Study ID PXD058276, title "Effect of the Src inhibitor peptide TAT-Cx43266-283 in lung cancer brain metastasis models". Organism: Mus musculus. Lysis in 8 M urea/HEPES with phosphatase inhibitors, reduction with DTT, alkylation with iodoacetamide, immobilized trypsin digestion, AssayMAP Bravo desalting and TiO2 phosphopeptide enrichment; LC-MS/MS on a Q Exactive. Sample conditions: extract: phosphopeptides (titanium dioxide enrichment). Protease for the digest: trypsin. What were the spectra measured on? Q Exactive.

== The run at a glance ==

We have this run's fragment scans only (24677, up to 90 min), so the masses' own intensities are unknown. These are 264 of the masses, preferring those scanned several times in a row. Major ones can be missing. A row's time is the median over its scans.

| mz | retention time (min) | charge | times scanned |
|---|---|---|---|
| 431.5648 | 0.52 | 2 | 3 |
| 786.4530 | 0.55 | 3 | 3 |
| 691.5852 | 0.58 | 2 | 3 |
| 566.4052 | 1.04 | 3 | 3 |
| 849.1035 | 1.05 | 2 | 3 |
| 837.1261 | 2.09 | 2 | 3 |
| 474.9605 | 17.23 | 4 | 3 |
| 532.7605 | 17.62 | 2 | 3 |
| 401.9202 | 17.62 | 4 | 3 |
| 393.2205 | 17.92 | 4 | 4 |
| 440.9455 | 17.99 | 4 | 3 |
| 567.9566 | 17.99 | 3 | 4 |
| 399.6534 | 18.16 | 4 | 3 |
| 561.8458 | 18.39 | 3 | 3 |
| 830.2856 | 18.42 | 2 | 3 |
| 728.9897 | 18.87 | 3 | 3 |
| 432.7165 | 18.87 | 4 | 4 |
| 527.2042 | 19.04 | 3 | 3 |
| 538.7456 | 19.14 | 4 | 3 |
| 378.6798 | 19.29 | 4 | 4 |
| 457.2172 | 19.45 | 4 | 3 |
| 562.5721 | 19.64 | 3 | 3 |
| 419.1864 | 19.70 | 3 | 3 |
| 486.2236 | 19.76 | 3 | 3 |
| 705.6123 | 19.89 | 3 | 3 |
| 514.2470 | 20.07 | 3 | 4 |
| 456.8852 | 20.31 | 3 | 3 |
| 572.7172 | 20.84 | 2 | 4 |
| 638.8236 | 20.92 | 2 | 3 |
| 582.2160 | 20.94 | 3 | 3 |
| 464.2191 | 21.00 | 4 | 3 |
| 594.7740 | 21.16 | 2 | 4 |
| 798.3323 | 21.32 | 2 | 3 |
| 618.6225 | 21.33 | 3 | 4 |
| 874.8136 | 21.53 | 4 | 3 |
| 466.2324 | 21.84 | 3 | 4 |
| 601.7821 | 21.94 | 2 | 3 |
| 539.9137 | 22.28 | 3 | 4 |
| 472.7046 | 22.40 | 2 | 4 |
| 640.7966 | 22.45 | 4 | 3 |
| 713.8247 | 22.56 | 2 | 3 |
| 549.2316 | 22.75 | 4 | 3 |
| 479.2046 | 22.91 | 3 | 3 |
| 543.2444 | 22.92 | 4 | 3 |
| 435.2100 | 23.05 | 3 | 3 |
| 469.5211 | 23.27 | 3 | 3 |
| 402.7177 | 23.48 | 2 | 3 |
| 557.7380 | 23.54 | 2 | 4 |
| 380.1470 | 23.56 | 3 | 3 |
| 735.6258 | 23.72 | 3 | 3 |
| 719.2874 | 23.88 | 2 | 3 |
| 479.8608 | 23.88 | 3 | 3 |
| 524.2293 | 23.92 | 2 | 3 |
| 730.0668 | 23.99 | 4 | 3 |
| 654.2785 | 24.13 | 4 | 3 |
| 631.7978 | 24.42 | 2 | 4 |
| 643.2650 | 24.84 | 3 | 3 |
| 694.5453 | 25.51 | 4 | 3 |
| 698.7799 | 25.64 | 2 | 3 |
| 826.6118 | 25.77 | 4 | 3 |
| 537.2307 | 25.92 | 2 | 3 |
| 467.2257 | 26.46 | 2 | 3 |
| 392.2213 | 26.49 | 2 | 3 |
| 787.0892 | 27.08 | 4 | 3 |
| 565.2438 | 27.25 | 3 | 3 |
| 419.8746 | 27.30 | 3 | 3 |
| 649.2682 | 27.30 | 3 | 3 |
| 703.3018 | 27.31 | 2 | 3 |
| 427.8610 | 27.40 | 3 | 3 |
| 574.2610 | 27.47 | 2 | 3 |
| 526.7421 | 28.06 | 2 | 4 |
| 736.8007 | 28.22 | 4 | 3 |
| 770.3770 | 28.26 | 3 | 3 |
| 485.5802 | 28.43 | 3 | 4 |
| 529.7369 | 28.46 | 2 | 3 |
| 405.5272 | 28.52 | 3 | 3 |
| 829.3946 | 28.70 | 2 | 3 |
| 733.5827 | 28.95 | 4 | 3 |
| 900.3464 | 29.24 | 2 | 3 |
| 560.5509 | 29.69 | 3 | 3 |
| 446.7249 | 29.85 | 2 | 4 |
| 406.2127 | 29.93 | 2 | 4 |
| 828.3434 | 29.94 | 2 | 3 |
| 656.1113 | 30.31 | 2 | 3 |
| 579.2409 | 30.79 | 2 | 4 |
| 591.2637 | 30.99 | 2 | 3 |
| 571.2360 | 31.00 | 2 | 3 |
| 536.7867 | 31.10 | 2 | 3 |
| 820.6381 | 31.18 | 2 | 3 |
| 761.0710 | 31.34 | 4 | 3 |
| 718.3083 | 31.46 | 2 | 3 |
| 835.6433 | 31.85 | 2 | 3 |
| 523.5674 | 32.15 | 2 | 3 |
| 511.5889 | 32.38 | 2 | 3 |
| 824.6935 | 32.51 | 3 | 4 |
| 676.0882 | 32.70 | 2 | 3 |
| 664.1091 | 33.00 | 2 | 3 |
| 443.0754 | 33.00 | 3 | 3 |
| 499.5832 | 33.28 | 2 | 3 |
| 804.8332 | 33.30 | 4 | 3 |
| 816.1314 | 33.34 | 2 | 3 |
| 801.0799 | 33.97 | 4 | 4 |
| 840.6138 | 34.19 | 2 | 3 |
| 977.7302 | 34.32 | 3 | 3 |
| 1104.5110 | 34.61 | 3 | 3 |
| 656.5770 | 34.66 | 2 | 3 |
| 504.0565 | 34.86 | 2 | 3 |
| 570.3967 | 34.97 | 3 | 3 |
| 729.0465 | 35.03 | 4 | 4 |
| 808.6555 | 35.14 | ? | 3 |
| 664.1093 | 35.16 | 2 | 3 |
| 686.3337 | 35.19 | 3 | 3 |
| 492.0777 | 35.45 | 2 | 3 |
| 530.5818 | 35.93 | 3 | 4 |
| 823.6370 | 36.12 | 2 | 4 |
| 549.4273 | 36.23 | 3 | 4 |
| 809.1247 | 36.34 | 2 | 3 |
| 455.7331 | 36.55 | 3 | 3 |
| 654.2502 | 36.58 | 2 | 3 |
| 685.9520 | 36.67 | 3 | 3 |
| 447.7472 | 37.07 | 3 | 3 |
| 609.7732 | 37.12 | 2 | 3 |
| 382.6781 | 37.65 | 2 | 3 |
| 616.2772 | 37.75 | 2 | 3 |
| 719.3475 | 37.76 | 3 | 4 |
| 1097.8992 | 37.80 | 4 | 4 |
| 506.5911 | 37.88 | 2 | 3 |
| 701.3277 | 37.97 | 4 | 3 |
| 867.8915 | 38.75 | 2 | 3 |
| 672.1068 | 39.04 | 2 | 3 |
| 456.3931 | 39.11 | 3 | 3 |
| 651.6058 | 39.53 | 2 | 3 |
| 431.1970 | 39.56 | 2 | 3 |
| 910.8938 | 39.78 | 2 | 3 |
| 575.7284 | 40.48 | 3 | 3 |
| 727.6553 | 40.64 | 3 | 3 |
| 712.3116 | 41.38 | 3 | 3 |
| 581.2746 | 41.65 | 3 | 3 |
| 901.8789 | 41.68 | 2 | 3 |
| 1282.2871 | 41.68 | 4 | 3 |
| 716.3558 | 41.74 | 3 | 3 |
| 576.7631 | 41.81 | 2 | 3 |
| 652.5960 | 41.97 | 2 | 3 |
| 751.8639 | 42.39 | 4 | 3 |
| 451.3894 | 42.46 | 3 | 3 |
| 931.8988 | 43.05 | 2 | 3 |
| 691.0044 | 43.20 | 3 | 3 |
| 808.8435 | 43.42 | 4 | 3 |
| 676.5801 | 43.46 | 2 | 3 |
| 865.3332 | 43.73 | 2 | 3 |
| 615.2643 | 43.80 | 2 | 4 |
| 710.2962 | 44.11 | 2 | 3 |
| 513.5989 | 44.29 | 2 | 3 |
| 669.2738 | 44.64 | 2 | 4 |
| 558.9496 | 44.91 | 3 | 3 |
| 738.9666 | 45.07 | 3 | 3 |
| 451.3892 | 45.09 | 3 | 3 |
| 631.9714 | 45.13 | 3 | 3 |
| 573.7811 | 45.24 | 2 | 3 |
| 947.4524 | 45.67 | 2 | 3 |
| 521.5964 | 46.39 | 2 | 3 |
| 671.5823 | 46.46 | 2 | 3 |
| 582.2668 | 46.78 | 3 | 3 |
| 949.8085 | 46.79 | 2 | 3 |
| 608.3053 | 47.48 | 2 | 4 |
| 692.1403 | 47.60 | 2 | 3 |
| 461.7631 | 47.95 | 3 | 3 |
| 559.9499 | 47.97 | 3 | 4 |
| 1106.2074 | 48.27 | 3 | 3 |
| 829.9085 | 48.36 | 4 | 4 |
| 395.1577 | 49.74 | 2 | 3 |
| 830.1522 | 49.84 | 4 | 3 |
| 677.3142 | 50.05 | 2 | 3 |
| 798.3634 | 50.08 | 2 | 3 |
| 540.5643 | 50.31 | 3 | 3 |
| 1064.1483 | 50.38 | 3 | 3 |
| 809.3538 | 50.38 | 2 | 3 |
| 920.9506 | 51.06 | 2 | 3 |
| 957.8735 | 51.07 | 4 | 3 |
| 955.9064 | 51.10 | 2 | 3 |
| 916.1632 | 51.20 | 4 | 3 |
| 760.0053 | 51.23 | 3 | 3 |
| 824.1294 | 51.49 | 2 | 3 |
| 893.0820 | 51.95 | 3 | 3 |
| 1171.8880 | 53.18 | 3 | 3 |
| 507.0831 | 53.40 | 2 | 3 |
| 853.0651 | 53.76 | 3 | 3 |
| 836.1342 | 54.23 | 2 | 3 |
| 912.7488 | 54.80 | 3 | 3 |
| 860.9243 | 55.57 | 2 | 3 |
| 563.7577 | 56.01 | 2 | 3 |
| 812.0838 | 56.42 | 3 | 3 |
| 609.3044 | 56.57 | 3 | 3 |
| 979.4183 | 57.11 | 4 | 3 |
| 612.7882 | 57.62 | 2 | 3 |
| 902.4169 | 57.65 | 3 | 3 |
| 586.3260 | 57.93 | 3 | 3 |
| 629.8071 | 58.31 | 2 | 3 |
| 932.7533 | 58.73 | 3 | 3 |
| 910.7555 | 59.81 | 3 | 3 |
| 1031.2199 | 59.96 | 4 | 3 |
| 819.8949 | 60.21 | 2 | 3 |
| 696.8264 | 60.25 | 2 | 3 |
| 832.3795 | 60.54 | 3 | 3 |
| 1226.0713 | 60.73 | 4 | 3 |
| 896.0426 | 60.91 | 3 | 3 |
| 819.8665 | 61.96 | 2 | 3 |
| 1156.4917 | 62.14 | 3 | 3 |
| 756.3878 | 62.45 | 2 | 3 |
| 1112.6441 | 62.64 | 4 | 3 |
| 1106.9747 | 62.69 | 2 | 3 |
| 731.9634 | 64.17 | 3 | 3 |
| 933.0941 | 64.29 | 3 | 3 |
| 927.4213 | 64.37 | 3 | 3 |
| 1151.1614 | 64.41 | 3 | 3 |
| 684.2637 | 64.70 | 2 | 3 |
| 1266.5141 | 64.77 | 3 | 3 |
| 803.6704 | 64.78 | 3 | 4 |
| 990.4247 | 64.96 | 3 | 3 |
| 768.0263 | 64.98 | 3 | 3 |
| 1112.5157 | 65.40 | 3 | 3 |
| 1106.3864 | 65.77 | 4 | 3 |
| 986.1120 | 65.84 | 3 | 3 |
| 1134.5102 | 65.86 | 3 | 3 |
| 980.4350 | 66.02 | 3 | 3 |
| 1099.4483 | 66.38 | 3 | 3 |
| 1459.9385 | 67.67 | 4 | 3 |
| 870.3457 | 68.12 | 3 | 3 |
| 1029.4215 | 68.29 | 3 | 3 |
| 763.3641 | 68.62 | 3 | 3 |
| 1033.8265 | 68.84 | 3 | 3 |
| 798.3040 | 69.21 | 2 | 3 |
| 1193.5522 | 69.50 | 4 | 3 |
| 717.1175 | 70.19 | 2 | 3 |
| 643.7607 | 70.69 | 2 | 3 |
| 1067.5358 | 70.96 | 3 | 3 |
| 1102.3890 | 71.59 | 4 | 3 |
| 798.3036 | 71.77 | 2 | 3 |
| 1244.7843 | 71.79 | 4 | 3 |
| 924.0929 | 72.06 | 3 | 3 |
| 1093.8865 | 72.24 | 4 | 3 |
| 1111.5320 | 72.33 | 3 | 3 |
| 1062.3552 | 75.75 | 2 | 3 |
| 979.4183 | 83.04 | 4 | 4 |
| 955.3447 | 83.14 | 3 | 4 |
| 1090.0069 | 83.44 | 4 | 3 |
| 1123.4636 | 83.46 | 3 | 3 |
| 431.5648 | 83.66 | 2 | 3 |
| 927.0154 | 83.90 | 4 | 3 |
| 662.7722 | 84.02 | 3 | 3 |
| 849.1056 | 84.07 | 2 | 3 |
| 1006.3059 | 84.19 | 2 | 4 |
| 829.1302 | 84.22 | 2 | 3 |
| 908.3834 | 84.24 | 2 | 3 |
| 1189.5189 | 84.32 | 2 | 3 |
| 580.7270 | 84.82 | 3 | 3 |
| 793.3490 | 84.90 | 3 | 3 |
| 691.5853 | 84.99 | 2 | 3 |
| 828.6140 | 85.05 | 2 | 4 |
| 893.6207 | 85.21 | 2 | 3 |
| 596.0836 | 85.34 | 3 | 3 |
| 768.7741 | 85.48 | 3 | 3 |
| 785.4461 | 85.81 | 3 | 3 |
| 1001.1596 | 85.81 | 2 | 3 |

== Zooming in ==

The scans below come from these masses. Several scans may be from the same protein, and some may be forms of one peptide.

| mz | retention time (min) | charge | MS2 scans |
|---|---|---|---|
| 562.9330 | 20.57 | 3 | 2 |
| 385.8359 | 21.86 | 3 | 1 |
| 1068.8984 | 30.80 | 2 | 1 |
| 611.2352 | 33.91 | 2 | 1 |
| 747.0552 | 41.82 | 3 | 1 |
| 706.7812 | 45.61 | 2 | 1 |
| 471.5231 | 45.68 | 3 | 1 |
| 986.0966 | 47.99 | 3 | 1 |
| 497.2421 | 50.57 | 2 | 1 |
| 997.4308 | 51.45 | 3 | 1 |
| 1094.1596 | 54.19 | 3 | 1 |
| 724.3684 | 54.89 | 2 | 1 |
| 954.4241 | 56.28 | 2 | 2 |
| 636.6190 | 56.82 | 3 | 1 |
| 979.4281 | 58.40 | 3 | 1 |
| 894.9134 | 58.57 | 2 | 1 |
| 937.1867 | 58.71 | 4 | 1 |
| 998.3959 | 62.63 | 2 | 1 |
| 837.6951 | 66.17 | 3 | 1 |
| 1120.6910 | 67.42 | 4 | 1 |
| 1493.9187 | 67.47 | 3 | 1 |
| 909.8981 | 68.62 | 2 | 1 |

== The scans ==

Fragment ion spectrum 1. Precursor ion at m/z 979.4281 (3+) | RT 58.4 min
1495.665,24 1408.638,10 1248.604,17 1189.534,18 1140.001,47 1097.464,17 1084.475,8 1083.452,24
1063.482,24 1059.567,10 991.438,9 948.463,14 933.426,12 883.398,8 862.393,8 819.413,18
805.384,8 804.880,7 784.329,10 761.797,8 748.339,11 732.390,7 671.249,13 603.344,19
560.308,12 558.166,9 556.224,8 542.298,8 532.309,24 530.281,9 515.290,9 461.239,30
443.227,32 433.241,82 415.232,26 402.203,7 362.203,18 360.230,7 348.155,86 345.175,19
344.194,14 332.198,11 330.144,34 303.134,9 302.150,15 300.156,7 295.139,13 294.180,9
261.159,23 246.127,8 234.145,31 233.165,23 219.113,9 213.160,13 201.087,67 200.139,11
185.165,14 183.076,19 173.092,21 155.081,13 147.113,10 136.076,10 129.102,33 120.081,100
Putative IDs:
1. EAFLVLS[Phospho]DEEDLSC[Carbamidomethyl]GKDESEAVAQSK, probability 0.99
Protein: Activating transcription factor 7-interacting protein 1 (Atf7ip, Q7TT18)
Fragment assignments:
120.081  imm. F
348.155  b3
433.241  y4
201.087  b2
1140.001  y21-H3PO4++
330.144  b3-H2O
129.102  y1-H2O
443.227  b4-H2O
234.145  y2
461.239  b4
415.232  y4-H2O
1063.482  y10
1083.452  y20-H3PO4++
532.309  y5
1495.665  y14
261.159  int. FL
233.165  int. FL-CO
173.092  a2
183.076  b2-H2O
603.344  y6
345.175  y3-NH3
362.203  y3
1189.534  y22-H3PO4++
819.413  y8
1248.604  y12
344.194  y3-H2O
948.463  y9
185.165  int. LV-CO
213.160  int. LV
560.308  b5
748.339  y14++
332.198  int. AFL
1408.638  y13
147.113  y1
991.438  y18++
219.113  int. AF
542.298  b5-H2O
805.384  y15++ isotope
862.393  y16++
300.156  int. EAV
732.390  y7
360.230  int. FLV
804.880  y15++

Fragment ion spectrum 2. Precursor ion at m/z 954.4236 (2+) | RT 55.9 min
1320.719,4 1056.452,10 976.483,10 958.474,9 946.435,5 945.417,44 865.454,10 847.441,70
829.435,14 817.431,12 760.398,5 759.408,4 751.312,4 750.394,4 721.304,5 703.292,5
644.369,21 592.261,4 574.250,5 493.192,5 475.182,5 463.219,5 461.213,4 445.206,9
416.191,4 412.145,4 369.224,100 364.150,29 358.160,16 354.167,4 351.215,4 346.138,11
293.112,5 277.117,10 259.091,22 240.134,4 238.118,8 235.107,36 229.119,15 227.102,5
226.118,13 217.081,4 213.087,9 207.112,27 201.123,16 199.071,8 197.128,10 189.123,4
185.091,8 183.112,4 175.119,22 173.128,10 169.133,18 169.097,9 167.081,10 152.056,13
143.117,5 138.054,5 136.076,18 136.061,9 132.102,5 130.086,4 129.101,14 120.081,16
Putative IDs:
1. SFEVEEIEPPNST[Phospho]PPR, probability 0.80
2. SFEVEEIEPPNS[Phospho]TPPR, probability 0.20
The fragments leave the site open.
Protein: Septin-9 (Septin9, Q80UG5)
Fragment assignments (top candidate):
369.224  y3
847.441  y8-H3PO4
945.417  y8
235.107  b2
364.150  b3
207.112  a2
175.119  y1
259.091  int. EE
201.123  int. EV-CO
120.081  imm. F
358.160  int. EVE
229.119  int. EV
346.138  b3-H2O
976.483  y9-H3PO4
1056.452  y9-H2O
277.117  int. FE
445.206  b4-H2O
463.219  b4
703.292  b6-H2O
227.102  int. EP
574.250  b5-H2O
721.304  b6
751.312  y6
351.215  y3-H2O
750.394  y7-H3PO4
592.261  b5

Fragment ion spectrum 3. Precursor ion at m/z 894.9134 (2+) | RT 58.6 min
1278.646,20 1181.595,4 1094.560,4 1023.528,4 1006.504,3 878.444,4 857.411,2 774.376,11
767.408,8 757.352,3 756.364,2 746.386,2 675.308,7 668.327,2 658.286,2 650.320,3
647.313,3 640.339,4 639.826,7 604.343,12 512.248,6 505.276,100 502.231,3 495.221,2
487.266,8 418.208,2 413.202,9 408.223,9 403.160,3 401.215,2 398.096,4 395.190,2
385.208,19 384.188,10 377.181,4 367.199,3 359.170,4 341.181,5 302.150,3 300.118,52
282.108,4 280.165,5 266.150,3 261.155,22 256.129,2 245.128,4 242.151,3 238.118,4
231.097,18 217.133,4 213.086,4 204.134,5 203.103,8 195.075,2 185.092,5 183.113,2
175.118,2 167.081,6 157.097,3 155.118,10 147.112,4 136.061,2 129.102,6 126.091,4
Putative IDs:
1. TES[Phospho]LPSAQQYVPFGGK, probability 0.99
Protein: Rho guanine nucleotide exchange factor TIAM1 (Tiam1, Q60610)
Fragment assignments:
505.276  y5
300.118  b3-H3PO4
261.155  y3
1278.646  y12
231.097  b2
604.343  y6
384.188  int. PSAQ
408.223  y4
413.202  b4-H3PO4
767.408  y7
203.103  a2
675.308  int. PSAQQY
639.826  y12++
512.248  int. PSAQQ
167.081  int. PS-H2O
129.102  y1-H2O
185.092  int. PS
204.134  y2
238.118  int. PSA-H2O
1023.528  y9
217.133  int. PF-CO
245.128  int. PF
147.112  y1
1094.560  y10
359.170  int. PFGG
878.444  y8-NH3
1181.595  y11
398.096  b3
213.086  b2-H2O
1006.504  y9-NH3
302.150  int. PFG
157.097  int. PS-CO
256.129  int. PSA
401.215  int. VPFG
668.327  b7-H3PO4

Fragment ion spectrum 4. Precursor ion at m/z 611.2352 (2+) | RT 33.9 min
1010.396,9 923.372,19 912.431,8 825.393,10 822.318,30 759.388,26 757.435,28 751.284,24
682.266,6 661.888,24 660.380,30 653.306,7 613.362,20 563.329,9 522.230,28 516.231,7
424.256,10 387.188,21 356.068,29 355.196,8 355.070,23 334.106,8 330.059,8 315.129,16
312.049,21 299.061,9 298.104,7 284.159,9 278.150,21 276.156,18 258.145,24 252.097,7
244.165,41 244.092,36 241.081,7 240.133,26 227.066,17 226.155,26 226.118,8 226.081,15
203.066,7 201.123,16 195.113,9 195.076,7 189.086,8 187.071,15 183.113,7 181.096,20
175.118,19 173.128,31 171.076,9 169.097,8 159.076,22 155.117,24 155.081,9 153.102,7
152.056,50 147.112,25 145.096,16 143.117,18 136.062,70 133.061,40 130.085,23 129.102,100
Putative IDs:
1. LSTAS[Phospho]C[Carbamidomethyl]PT[Phospho]PK, probability 0.98
Protein: Gephyrin (Gphn, Q8BUV3)
Fragment assignments:
129.102  y1-H2O
244.165  y2
173.128  a2
822.318  y7-H3PO4
522.230  y4
226.155  y2-H2O
147.112  y1
751.284  y6-H3PO4
130.085  y1-NH3
923.372  y8-H3PO4
201.123  b2
424.256  y4-H3PO4
284.159  b3-H2O
1010.396  y9-H3PO4
355.196  b4-H2O
183.113  b2-H2O
682.266  y5

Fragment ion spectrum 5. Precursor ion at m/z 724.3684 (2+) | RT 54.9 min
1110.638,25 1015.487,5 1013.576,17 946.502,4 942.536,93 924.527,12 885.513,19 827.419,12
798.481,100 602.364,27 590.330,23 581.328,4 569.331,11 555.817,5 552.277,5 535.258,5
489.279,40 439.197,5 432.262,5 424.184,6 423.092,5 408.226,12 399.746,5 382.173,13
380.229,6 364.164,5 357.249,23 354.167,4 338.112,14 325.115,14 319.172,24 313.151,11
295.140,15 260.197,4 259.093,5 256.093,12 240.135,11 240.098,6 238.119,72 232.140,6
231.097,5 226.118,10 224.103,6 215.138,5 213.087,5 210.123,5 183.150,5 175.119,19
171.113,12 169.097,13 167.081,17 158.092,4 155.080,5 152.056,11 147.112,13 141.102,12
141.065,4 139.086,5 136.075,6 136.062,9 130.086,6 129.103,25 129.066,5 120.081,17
Putative IDs:
1. LGS[Phospho]PAGSPVLGISGR, probability 0.99
Protein: Diacylglycerol kinase theta (Dgkq, Q6P5E8)
Fragment assignments:
798.481  y8
942.536  y10
489.279  y5
602.364  y6
1110.638  y12
319.172  y3
590.330  y13-H3PO4++
885.513  y9
175.119  y1
1013.576  y11
338.112  b3
169.097  int. PA
141.102  int. PA-CO
171.113  b2
408.226  b5-H3PO4
924.527  y10-H2O
240.135  b3-H3PO4
313.151  int. PAGS
226.118  int. PAG
232.140  y2
552.277  b7-H3PO4
555.817  y12++
129.066  int. AG
432.262  y4
399.746  y8++
158.092  y1-NH3

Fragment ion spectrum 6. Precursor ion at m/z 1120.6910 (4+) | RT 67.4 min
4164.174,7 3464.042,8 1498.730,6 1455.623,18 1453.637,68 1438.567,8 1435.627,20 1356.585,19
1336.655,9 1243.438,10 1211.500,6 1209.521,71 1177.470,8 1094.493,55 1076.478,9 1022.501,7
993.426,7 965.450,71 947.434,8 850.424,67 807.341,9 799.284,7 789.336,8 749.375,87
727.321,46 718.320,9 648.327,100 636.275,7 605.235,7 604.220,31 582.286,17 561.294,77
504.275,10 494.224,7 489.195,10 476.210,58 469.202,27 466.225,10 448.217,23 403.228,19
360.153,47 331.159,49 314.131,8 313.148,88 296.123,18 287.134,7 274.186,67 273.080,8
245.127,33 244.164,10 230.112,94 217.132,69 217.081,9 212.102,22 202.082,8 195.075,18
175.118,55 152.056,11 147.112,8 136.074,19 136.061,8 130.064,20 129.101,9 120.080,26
Putative IDs:
1. TQTYPTDWSDDES[Phospho]NNPFSSTDANGDSNPFDEDTTSGTEVR, probability 0.20
2. TQTYPTDWS[Phospho]DDESNNPFSSTDANGDSNPFDEDTTSGTEVR, probability 0.20
3. TQTYPTDWSDDESNNPFS[Phospho]STDANGDSNPFDEDTTSGTEVR, probability 0.15
4. TQTYPTDWSDDESNNPFSS[Phospho]TDANGDSNPFDEDTTSGTEVR, probability 0.15
The fragments leave the site open.
Protein: Protein kinase C and casein kinase substrate in neurons protein 2 (Pacsin2, Q9WVE8), if the peptide is right
Fragment assignments (top candidate):
648.327  y6
230.112  b2
313.148  b3-H2O
749.375  y7
561.294  y5
965.450  y9
1209.521  y11
217.132  int. PF-CO
1453.637  y13
850.424  y8
274.186  y2
476.210  b4-H2O
175.118  y1
1094.493  y10
331.159  b3
360.153  int. PFD
727.321  y13++
245.127  int. PF
604.220  int. PFDED
120.080  imm. F
212.102  b2-H2O
1435.627  y13-H2O
1356.585  y12
403.228  y3
136.074  imm. Y
504.275  y4
466.225  a4
489.195  int. PFDE
807.341  b7
1076.478  y10-H2O
718.320  y13-H2O++
217.081  int. TD
947.434  y9-H2O
1177.470  b10-H2O
789.336  b7-H2O
314.131  b3-NH3
202.082  int. SN
494.224  b4
993.426  b8

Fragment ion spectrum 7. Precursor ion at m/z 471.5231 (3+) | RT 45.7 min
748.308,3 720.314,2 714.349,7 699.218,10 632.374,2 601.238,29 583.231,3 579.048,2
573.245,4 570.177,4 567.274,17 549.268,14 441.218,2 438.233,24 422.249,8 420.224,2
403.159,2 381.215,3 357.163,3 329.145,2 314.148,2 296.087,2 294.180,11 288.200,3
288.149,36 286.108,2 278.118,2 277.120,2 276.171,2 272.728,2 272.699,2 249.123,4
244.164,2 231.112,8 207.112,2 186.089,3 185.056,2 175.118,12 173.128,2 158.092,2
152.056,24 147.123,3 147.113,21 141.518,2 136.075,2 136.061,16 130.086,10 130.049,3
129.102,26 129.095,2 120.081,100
Putative IDs:
1. RMS[Phospho]DEFEGSFK, probability 0.99
Protein: Bcl2-associated agonist of cell death (Bad, Q61337)
Fragment assignments:
120.081  imm. F
288.149  b2
601.238  b5-H3PO4
129.102  y1-H2O
438.233  y4
147.113  y1
567.274  y5
549.268  y5-H2O
294.180  y2
130.086  y1-NH3
699.218  b5
714.349  y6
570.177  b4
249.123  int. EF-CO
381.215  y3
748.308  b6-H3PO4
276.171  y2-H2O
420.224  y4-H2O
277.120  int. EF

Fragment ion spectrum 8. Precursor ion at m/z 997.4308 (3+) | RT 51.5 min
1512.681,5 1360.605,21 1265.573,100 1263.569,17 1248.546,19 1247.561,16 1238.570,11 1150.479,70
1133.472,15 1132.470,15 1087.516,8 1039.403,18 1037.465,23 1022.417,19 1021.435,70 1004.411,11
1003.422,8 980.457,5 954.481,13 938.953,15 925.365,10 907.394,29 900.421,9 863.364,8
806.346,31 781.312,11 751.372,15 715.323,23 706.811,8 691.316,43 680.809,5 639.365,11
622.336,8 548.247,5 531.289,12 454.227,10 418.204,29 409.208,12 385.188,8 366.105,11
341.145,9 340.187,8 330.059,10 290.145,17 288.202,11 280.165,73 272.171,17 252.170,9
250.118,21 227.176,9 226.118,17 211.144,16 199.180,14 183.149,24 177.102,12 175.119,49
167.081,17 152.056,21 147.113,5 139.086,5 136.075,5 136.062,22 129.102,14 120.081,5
Putative IDs:
1. LLNGSHENGDLDPTS[Phospho]PLENTDC[Carbamidomethyl]IQDR, probability 0.98
Protein: Activating transcription factor 7-interacting protein 1 (Atf7ip, Q7TT18)
Fragment assignments:
1265.573  b12
1150.479  y9
1021.435  y8
175.119  y1
691.316  y5
806.346  y6
907.394  y7
418.204  y3
183.149  int. PL-CO
715.323  y12-H3PO4++
1037.465  b10
1360.605  y11
1248.546  b12-NH3
1263.569  y10
290.145  y2
211.144  int. PL
1247.561  b12-H2O
751.372  b7
1133.472  y9-H2O isotope
1132.470  y9-H2O
199.180  a2
531.289  y4
366.105  int. PTS[Phospho]
1004.411  y8-NH3
454.227  int. PLEN
227.176  b2
1003.422  y8-H2O
622.336  b6
340.187  int. PLE
863.364  y14++
680.809  y11++

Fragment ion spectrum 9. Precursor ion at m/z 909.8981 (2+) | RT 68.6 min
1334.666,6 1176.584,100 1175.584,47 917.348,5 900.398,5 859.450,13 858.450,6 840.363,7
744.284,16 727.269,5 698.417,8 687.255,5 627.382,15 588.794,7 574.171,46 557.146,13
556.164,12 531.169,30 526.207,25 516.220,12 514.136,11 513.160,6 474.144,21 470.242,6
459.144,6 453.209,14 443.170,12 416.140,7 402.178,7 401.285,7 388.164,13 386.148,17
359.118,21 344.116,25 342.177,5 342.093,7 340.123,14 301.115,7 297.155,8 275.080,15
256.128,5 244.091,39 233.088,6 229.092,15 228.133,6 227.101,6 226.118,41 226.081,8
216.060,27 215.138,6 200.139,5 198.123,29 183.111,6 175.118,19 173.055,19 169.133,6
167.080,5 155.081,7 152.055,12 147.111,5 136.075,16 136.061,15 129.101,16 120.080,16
Putative IDs:
1. AGPC[Carbamidomethyl]GT[Phospho]LPTASS[Phospho]ALSLR, probability 0.20
2. AGPC[Carbamidomethyl]GT[Phospho]LPTASSALS[Phospho]LR, probability 0.15
3. AGPC[Carbamidomethyl]GT[Phospho]LPTAS[Phospho]SALSLR, probability 0.15
4. AGPC[Carbamidomethyl]GTLPTAS[Phospho]SALS[Phospho]LR, probability 0.10
The fragments leave the site open.
Protein: Receptor activity modifying protein 1 (Ramp1, Q8VII7), if the peptide is right
Fragment assignments (top candidate):
226.118  b3
198.123  a3
526.207  b6-H3PO4
175.118  y1
386.148  b4
443.170  b5
917.348  b9-H2O

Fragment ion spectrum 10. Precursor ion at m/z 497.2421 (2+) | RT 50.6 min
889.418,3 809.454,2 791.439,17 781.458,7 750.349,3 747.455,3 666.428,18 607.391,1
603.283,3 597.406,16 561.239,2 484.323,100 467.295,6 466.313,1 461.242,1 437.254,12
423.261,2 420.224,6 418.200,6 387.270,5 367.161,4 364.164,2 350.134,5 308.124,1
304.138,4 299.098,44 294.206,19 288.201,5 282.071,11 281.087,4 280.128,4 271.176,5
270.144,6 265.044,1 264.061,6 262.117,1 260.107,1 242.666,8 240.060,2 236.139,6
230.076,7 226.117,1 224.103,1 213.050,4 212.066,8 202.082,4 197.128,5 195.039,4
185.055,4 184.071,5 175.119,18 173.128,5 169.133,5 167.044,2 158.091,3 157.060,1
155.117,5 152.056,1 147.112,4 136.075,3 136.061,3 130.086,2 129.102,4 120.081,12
Putative IDs:
1. NDS[Phospho]IPVLR, probability 0.99
Protein: Isoform 2 of Mitochondrial fission factor (Mff, Q6PCP5-2)
Fragment assignments:
484.323  y4
299.098  b3-H3PO4
666.428  y6-H3PO4
175.119  y1
597.406  y5
212.066  b2-H2O
242.666  y4++
781.458  y7-H3PO4
230.076  b2
467.295  y4-NH3
288.201  y2
197.128  int. PV
387.270  y3
271.176  y2-NH3
169.133  int. PV-CO
213.050  b2-NH3
281.087  int. S[Phospho]I
202.082  a2
158.091  y1-NH3
466.313  y4-H2O

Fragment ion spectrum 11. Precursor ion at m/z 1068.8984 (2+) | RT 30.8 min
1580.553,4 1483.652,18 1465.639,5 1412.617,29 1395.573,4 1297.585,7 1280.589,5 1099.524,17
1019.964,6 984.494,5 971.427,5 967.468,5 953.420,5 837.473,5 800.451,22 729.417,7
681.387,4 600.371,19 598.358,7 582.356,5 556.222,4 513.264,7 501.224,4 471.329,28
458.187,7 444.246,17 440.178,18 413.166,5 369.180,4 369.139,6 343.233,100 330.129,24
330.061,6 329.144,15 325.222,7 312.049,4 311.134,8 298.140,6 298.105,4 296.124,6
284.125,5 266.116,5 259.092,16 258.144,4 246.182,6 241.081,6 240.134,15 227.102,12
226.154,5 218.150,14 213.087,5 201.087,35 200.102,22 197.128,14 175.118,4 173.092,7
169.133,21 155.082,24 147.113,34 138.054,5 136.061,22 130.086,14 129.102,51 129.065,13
Putative IDs:
1. GAAEEADS[Phospho]EDS[Phospho]DAEEKPVK, probability 0.99
Protein: Tuftelin-interacting protein 11 (Tfip11, Q9ERA6)
Fragment assignments:
343.233  y3
129.102  y1-H2O
201.087  int. AE
147.113  y1
471.329  y4
330.129  int. AEE
200.102  b3
800.451  y7
169.133  int. PV-CO
600.371  y5
440.178  b5-H2O
1099.524  y10-H3PO4
259.092  int. EE
240.134  int. EK-H2O
329.144  b4
197.128  int. PV
130.086  y1-NH3
129.065  b2
311.134  b4-H2O
173.092  int. AE-CO
729.417  y6
325.222  y3-H2O
458.187  b5
241.081  int. EE-H2O
246.182  y2
582.356  y5-H2O
226.154  int. KP
984.494  y9-H3PO4
258.144  int. EK
1395.573  y12-H3PO4

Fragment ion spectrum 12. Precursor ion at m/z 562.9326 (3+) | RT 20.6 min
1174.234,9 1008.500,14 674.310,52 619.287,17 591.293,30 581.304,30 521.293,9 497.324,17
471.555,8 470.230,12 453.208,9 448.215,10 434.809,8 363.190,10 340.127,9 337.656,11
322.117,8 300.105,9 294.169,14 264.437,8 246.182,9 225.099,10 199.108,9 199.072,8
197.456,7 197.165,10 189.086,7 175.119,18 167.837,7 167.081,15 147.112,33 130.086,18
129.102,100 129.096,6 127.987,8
Putative IDs:
1. KIDSHPS[Phospho]PSHSSTVK, probability 0.45
2. KIDSHPSPS[Phospho]HSSTVK, probability 0.35
The fragments leave the site open.
Protein: THO complex subunit 2 (Thoc2, B1AZI6)
Fragment assignments (top candidate):
129.102  y1-H2O
674.310  y13-H3PO4++
147.112  y1
581.304  b5
130.086  y1-NH3
1008.500  y10-H3PO4
246.182  y2
453.208  int. IDSH
340.127  int. DSH
521.293  y5
322.117  int. DSH-H2O

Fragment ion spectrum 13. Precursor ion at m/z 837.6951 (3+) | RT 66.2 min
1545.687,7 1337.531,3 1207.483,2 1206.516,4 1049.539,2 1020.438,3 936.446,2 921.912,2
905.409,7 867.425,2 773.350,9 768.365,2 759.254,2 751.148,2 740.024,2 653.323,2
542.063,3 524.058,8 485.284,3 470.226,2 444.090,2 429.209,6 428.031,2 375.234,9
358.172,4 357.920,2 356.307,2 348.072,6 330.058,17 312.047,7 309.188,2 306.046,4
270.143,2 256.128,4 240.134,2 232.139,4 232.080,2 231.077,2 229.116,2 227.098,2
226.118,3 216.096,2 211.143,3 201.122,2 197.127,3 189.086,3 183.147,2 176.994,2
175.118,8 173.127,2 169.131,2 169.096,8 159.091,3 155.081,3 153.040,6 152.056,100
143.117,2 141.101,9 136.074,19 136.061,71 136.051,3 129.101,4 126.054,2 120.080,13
Putative IDs:
1. DTPASVDS[Phospho]IPLEWDHDYDLSR, probability 0.70
2. DTPAS[Phospho]VDSIPLEWDHDYDLSR, probability 0.10
3. DT[Phospho]PASVDSIPLEWDHDYDLSR, probability 0.10
The fragments leave the site open.
Protein: Nesprin-1 (Syne1, Q6ZWR6)
Fragment assignments (top candidate):
136.074  imm. Y
375.234  y3
773.350  y12++
175.118  y1
905.409  y7
1545.687  y12
1206.516  y9
159.091  imm. W
189.086  a2
1020.438  y8
653.323  y5
921.912  y15-H3PO4++

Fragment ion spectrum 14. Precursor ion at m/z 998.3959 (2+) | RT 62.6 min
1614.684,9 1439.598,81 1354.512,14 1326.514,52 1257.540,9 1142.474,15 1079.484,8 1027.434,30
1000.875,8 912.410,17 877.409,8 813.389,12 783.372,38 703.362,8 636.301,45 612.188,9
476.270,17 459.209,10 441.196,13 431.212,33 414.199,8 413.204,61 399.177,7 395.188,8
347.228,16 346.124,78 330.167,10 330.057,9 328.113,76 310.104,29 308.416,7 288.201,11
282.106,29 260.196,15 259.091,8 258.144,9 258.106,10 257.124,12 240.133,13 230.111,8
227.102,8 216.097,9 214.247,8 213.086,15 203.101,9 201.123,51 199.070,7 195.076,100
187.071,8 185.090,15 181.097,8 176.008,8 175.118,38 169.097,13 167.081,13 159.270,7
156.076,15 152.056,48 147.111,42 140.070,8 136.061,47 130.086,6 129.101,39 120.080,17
Putative IDs:
1. ETDILS[Phospho]DDDEFC[Carbamidomethyl]ESLK, probability 0.99
Protein: Rho guanine nucleotide exchange factor TIAM1 (Tiam1, Q60610)
Fragment assignments:
1439.598  y12-H3PO4
346.124  b3
328.113  b3-H2O
1326.514  y11-H3PO4
201.123  int. SL
636.301  y5
147.111  y1
129.101  y1-H2O
783.372  y6
431.212  a4
1027.434  y8
120.080  imm. F
476.270  y4
912.410  y7
347.228  y3
1142.474  y9
260.196  y2
213.086  b2-H2O
441.196  b4-H2O
330.167  int. TDI
459.209  b4
203.101  a2
130.086  y1-NH3

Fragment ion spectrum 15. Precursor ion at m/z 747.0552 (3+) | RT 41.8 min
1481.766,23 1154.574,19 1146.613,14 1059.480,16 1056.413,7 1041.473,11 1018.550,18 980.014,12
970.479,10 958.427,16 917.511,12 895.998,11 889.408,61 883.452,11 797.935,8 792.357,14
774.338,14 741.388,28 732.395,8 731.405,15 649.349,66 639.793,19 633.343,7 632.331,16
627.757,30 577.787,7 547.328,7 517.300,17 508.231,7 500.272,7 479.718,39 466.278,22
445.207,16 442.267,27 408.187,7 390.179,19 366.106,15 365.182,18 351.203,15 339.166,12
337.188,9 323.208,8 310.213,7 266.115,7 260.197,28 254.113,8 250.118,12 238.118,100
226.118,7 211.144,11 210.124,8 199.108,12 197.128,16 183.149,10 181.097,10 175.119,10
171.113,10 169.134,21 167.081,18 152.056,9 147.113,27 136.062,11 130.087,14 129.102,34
Putative IDs:
1. IPS[Phospho]APVIPTHQTSVTTERPK, probability 0.90
Protein: Oxysterol-binding protein (Osbpl7, A2A716)
Fragment assignments:
129.102  y1-H2O
741.388  y13++
147.113  y1
1481.766  y13
1018.550  y9
731.405  y6
351.203  b4-H3PO4
130.087  y1-NH3
1146.613  y10
917.511  y8
211.144  b2
895.998  y16++
183.149  a2
797.935  y14++
732.395  y13-H2O++
633.343  y11-H2O++
547.328  b6-H3PO4
310.213  int. PVI

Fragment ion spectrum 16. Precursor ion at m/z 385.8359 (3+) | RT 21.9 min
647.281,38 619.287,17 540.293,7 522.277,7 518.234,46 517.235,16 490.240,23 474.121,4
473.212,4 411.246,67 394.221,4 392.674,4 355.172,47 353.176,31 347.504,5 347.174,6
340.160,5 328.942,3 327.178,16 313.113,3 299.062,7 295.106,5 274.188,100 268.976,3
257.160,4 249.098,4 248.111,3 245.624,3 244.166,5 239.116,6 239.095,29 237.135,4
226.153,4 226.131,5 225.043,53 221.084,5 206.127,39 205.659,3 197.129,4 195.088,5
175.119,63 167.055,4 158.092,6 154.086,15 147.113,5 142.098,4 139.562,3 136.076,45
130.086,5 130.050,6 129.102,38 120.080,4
Putative IDs:
1. S[Phospho]REYEHVR, probability 0.99
Protein: Serine/threonine-protein kinase 10 (Stk10, O55098)
Fragment assignments:
274.188  y2
411.246  y3
175.119  y1
355.172  b3-H3PO4
518.234  b4-H3PO4
136.076  imm. Y
206.127  y3++
647.281  b5-H3PO4
353.176  prec-H3PO4+++
540.293  y4
522.277  y4-H2O
158.092  y1-NH3
226.131  b2-H3PO4
237.135  int. HV
392.674  b6-H3PO4++
394.221  y3-NH3
257.160  y2-NH3

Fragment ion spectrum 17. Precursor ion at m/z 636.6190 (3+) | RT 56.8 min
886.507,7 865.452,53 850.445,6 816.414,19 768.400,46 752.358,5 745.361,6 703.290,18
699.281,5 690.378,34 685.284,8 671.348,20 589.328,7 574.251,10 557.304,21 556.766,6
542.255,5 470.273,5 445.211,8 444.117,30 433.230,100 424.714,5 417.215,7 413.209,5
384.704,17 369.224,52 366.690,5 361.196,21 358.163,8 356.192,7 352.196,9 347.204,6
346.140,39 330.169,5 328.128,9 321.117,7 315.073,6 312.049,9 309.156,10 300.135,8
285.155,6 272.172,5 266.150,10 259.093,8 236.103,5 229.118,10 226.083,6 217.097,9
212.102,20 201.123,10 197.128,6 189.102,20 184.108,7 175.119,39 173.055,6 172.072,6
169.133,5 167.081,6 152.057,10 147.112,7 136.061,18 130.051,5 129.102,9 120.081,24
Putative IDs:
1. S[Phospho]FEVEEIEPPNSTPPR, probability 0.99
Protein: Septin-9 (Septin9, Q80UG5)
Fragment assignments:
433.230  y8++
865.452  y8
369.224  y3
768.400  y7
175.119  y1
346.140  b3-H3PO4
444.117  b3
120.081  imm. F
557.304  y5
212.102  int. PN
671.348  y6
703.290  b6-H3PO4
384.704  y7++
201.123  int. EV-CO
574.251  b5-H3PO4
229.118  int. EV
309.156  int. PPN
217.097  b2-H3PO4
352.196  y3-NH3
259.093  int. EE
445.211  b4-H3PO4
358.163  int. EVE
184.108  int. PN-CO
315.073  b2
470.273  y4
272.172  y2
424.714  y8-NH3++

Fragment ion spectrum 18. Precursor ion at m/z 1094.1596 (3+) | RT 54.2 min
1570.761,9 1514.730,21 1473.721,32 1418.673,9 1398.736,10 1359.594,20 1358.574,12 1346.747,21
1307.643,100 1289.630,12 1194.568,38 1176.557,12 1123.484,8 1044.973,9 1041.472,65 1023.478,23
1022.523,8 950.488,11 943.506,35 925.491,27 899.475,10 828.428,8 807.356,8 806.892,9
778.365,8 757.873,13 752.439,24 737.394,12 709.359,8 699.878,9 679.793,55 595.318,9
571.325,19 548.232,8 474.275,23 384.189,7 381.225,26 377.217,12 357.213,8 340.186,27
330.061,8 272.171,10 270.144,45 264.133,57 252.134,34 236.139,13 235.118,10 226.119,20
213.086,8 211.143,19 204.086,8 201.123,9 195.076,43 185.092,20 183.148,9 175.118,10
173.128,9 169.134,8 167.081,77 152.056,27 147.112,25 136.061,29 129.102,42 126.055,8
Putative IDs:
1. VKEVHDELEDLPS[Phospho]PPPPLS[Phospho]PPPTTS[Phospho]PHK, probability 0.75
2. VKEVHDELEDLPS[Phospho]PPPPLS[Phospho]PPPT[Phospho]TSPHK, probability 0.05
The fragments leave the site open.
Protein: Gephyrin (Gphn, Q8BUV3), if the peptide is right
Fragment assignments (top candidate):
1307.643  b11
1041.472  y9
129.102  y1-H2O
1194.568  b10
943.506  y9-H3PO4
1473.721  b13-H3PO4
340.186  b3-NH3
381.225  y3
147.112  y1
1023.478  y9-H2O
1514.730  y14-H3PO4
211.143  b2-NH3
757.873  y14-H3PO4++
1176.557  b10-H2O
1289.630  b11-H2O
950.488  b8
1570.761  b14-H3PO4
709.359  y13-H3PO4++
357.213  b3
548.232  y4

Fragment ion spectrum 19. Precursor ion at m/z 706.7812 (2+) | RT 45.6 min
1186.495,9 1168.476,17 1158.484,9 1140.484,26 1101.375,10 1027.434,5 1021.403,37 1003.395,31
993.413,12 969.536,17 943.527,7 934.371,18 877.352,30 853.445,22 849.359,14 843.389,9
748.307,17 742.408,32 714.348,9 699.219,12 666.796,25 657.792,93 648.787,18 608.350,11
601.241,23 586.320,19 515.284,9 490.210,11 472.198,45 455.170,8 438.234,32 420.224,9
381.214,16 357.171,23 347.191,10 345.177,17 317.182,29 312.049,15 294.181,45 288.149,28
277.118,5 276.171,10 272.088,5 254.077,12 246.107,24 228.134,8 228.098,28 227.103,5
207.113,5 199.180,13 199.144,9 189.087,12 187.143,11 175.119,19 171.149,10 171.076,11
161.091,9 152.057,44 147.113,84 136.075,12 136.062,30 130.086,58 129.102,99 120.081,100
Same neutral mass as scan 7, at another charge and at about the same time. The peaks in common include that scan's b2, b5, y1, y2, y3, y4 and y6.
Putative IDs:
1. RMS[Phospho]DEFEGSFK, probability 0.99
Protein: Bcl2-associated agonist of cell death (Bad, Q61337)
Fragment assignments:
120.081  imm. F
129.102  y1-H2O
657.792  prec-H3PO4++
147.113  y1
130.086  y1-NH3
294.181  y2
472.198  b4-H3PO4
1021.403  b9-H3PO4
438.234  y4
877.352  b7-H3PO4
288.149  b2
357.171  b3-H3PO4
601.241  b5-H3PO4
934.371  b8-H3PO4
748.307  b6-H3PO4
1168.476  b10-H3PO4
381.214  y3
699.219  b5
1101.375  b9-H2O
276.171  y2-H2O
420.224  y4-H2O
1158.484  y10-H3PO4
843.389  y7
714.348  y6
1027.434  y9-H3PO4
277.118  int. EF

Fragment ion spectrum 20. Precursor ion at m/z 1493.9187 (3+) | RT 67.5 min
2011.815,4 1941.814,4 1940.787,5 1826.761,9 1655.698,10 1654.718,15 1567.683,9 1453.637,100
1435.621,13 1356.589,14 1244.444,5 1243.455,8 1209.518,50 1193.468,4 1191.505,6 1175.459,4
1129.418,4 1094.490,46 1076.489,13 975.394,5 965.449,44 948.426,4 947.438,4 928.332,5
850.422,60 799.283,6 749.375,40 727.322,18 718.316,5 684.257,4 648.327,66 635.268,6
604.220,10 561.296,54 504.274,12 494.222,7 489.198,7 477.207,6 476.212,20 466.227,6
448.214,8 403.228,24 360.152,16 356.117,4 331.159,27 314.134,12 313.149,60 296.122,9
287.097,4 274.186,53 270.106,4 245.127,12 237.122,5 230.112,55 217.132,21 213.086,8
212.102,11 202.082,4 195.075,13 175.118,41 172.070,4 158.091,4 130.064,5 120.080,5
Putative IDs:
1. TQTYPTDWS[Phospho]DDESNNPFSSTDANGDSNPFDEDTTSGTEVR, probability 0.50
2. TQTYPT[Phospho]DWSDDESNNPFSSTDANGDSNPFDEDTTSGTEVR, probability 0.25
3. TQTYPTDWSDDES[Phospho]NNPFSSTDANGDSNPFDEDTTSGTEVR, probability 0.10
4. TQTYPTDWSDDESNNPFS[Phospho]STDANGDSNPFDEDTTSGTEVR, probability 0.05
The fragments leave the site open.
Protein: Protein kinase C and casein kinase substrate in neurons protein 2 (Pacsin2, Q9WVE8)
Fragment assignments (top candidate):
1453.637  y13
648.327  y6
850.422  y8
313.149  b3-H2O
230.112  b2
561.296  y5
274.186  y2
1209.518  y11
1094.490  y10
965.449  y9
175.118  y1
749.375  y7
331.159  b3
403.228  y3
217.132  int. PF-CO
476.212  b4-H2O
727.322  y13++
360.152  int. PFD
1654.718  y15
1356.589  y12
1076.489  y10-H2O
1435.621  y13-H2O
504.274  y4
245.127  int. PF
314.134  b3-NH3
212.102  b2-H2O
604.220  int. PFDED
1826.761  y17
1567.683  y14
213.086  b2-NH3
489.198  int. PFDE
494.222  b4
635.268  int. PFSSTD
1191.505  y11-H2O
466.227  a4
120.080  imm. F
718.316  y13-H2O++
1940.787  y18
287.097  int. NGD
202.082  int. SN
172.070  int. NG
948.426  y9-NH3
158.091  y1-NH3
947.438  y9-H2O

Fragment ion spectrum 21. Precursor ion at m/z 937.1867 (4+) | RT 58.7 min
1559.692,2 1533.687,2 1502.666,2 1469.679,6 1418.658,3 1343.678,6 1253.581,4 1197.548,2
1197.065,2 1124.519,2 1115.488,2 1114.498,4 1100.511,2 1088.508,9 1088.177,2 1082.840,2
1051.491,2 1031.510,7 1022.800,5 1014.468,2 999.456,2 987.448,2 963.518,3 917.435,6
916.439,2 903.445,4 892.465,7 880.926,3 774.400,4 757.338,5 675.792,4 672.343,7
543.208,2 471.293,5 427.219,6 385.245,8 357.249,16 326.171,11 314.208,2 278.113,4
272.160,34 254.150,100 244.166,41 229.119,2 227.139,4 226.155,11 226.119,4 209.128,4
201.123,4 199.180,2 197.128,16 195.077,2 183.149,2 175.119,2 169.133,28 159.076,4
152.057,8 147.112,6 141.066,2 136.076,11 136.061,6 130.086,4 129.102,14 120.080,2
Putative IDs:
1. ASLLPVETSQDLEDKMEGSFGS[Phospho]PSKQESSENLPK picked at isotope +1, probability 0.60
2. ASLLPVETSQDLEDKMEGS[Phospho]FGSPSKQESSENLPK picked at isotope +1, probability 0.25
The fragments leave the site open.
Protein: Activating transcription factor 7-interacting protein 1 (Atf7ip, Q7TT18)
Fragment assignments (top candidate):
254.150  b3-H2O
244.166  y2
272.160  b3
169.133  int. PV-CO
357.249  y3
197.128  int. PV
129.102  y1-H2O
326.171  int. PVE
226.155  y2-H2O
385.245  b4
672.343  y12++
147.112  y1
1343.678  y12
427.219  int. PVET
471.293  y4
774.400  y7
201.123  int. SL
159.076  b2
903.445  y8
1253.581  y23-H3PO4++
130.086  y1-NH3
227.139  y2-NH3
880.926  y17-H3PO4++
1418.658  y26-H3PO4++
229.119  int. VE
141.066  b2-H2O
1533.687  y28-H3PO4++
314.208  int. SLL
1014.468  y9-NH3
1115.488  y20-NH3++
120.080  imm. F

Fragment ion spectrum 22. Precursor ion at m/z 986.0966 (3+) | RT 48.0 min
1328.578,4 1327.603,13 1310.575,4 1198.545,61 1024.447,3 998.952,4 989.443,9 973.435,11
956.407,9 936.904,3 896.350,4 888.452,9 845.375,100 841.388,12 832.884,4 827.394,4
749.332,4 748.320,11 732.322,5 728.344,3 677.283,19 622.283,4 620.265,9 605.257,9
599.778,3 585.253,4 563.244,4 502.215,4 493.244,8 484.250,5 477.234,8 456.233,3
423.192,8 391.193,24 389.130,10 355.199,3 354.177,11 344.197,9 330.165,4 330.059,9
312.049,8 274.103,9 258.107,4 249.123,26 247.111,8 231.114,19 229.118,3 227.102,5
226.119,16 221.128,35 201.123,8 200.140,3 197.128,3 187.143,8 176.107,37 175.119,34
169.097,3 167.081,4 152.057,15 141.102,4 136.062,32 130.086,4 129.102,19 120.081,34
Putative IDs:
1. FTIDSDAISASS[Phospho]PEKEPQQPAGGGDTDR, probability 0.60
2. FTIDSDAISAS[Phospho]SPEKEPQQPAGGGDTDR, probability 0.15
3. FTIDSDAIS[Phospho]ASSPEKEPQQPAGGGDTDR, probability 0.10
4. FTIDS[Phospho]DAISASSPEKEPQQPAGGGDTDR, probability 0.10
The fragments leave the site open.
Protein: Rho guanine nucleotide exchange factor TIAM1 (Tiam1, Q60610)
Fragment assignments (top candidate):
845.375  y9
1198.545  y12
221.128  a2
120.081  imm. F
175.119  y1
249.123  b2
391.193  y3
231.114  b2-H2O
677.283  y7
226.119  int. PQ
1327.603  y13
841.388  y16++
354.177  int. PQQ
748.320  y8
973.435  y10
389.130  int. DSDA
344.197  b3-H2O
274.103  int. SDA
620.265  y6
956.407  y10-NH3
423.192  y9++
477.234  b4
201.123  int. IS
732.322  b7-H2O
227.102  int. PE
330.165  int. TID
1310.575  y13-NH3
563.244  y5
832.884  y16-NH3++
141.102  int. PA-CO
728.344  y14++
355.199  int. PEK
169.097  int. PA
599.778  y12++
229.118  int. ID

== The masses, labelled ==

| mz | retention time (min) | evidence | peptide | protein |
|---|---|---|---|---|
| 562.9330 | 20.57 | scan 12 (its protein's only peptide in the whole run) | KIDSHPS[Phospho]PSHSSTVK (site uncertain) | Thoc2 (rests on one peptide) |
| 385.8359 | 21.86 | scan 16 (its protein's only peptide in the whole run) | S[Phospho]REYEHVR | Stk10 (rests on one peptide) |
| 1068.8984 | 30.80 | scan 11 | GAAEEADS[Phospho]EDS[Phospho]DAEEKPVK | Tfip11 |
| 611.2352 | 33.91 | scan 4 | LSTAS[Phospho]C[Carbamidomethyl]PT[Phospho]PK | Gphn |
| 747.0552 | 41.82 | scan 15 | IPS[Phospho]APVIPTHQTSVTTERPK | Osbpl7 |
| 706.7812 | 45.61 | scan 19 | RMS[Phospho]DEFEGSFK | Bad |
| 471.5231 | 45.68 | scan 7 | RMS[Phospho]DEFEGSFK | Bad |
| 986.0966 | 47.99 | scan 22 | FTIDSDAISASS[Phospho]PEKEPQQPAGGGDTDR (site uncertain) | Tiam1 |
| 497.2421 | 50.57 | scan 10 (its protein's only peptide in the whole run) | NDS[Phospho]IPVLR | Mff (rests on one peptide) |
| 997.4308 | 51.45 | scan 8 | LLNGSHENGDLDPTS[Phospho]PLENTDC[Carbamidomethyl]IQDR | Atf7ip |
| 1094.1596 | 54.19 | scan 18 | VKEVHDELEDLPS[Phospho]PPPPLS[Phospho]PPPTTS[Phospho]PHK (uncertain) | Gphn, if the peptide is right |
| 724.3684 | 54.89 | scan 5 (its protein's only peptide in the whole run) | LGS[Phospho]PAGSPVLGISGR | Dgkq (rests on one peptide) |
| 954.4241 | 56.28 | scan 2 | SFEVEEIEPPNST[Phospho]PPR (site uncertain) | Septin9 |
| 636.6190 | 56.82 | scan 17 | S[Phospho]FEVEEIEPPNSTPPR | Septin9 |
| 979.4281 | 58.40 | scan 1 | EAFLVLS[Phospho]DEEDLSC[Carbamidomethyl]GKDESEAVAQSK | Atf7ip |
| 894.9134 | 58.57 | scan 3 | TES[Phospho]LPSAQQYVPFGGK | Tiam1 |
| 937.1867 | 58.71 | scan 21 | ASLLPVETSQDLEDKMEGSFGS[Phospho]PSKQESSENLPK picked at isotope +1 (site uncertain) | Atf7ip |
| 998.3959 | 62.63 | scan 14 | ETDILS[Phospho]DDDEFC[Carbamidomethyl]ESLK | Tiam1 |
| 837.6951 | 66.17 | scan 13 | DTPASVDS[Phospho]IPLEWDHDYDLSR (site uncertain) | Syne1 |
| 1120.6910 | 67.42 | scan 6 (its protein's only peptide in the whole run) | TQTYPTDWSDDES[Phospho]NNPFSSTDANGDSNPFDEDTTSGTEVR (only a guess) | Pacsin2, if the peptide is right (rests on one peptide) |
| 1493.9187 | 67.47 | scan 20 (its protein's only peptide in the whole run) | TQTYPTDWS[Phospho]DDESNNPFSSTDANGDSNPFDEDTTSGTEVR (site uncertain) | Pacsin2 (rests on one peptide) |
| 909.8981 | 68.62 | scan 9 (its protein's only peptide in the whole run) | AGPC[Carbamidomethyl]GT[Phospho]LPTASS[Phospho]ALSLR (only a guess) | Ramp1, if the peptide is right (rests on one peptide) |

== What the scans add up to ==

- Scans 1, 8 and 21: 3 peptides of Activating transcription factor 7-interacting protein 1 (Atf7ip, Q7TT18). These scans cover residues 43-68 and 493-552 of its 1306 residues.
- Scans 3, 14 and 22: 3 peptides of Rho guanine nucleotide exchange factor TIAM1 (Tiam1, Q60610). These scans cover residues 1405-1420, 1455-1482 and 1501-1516 of its 1591 residues.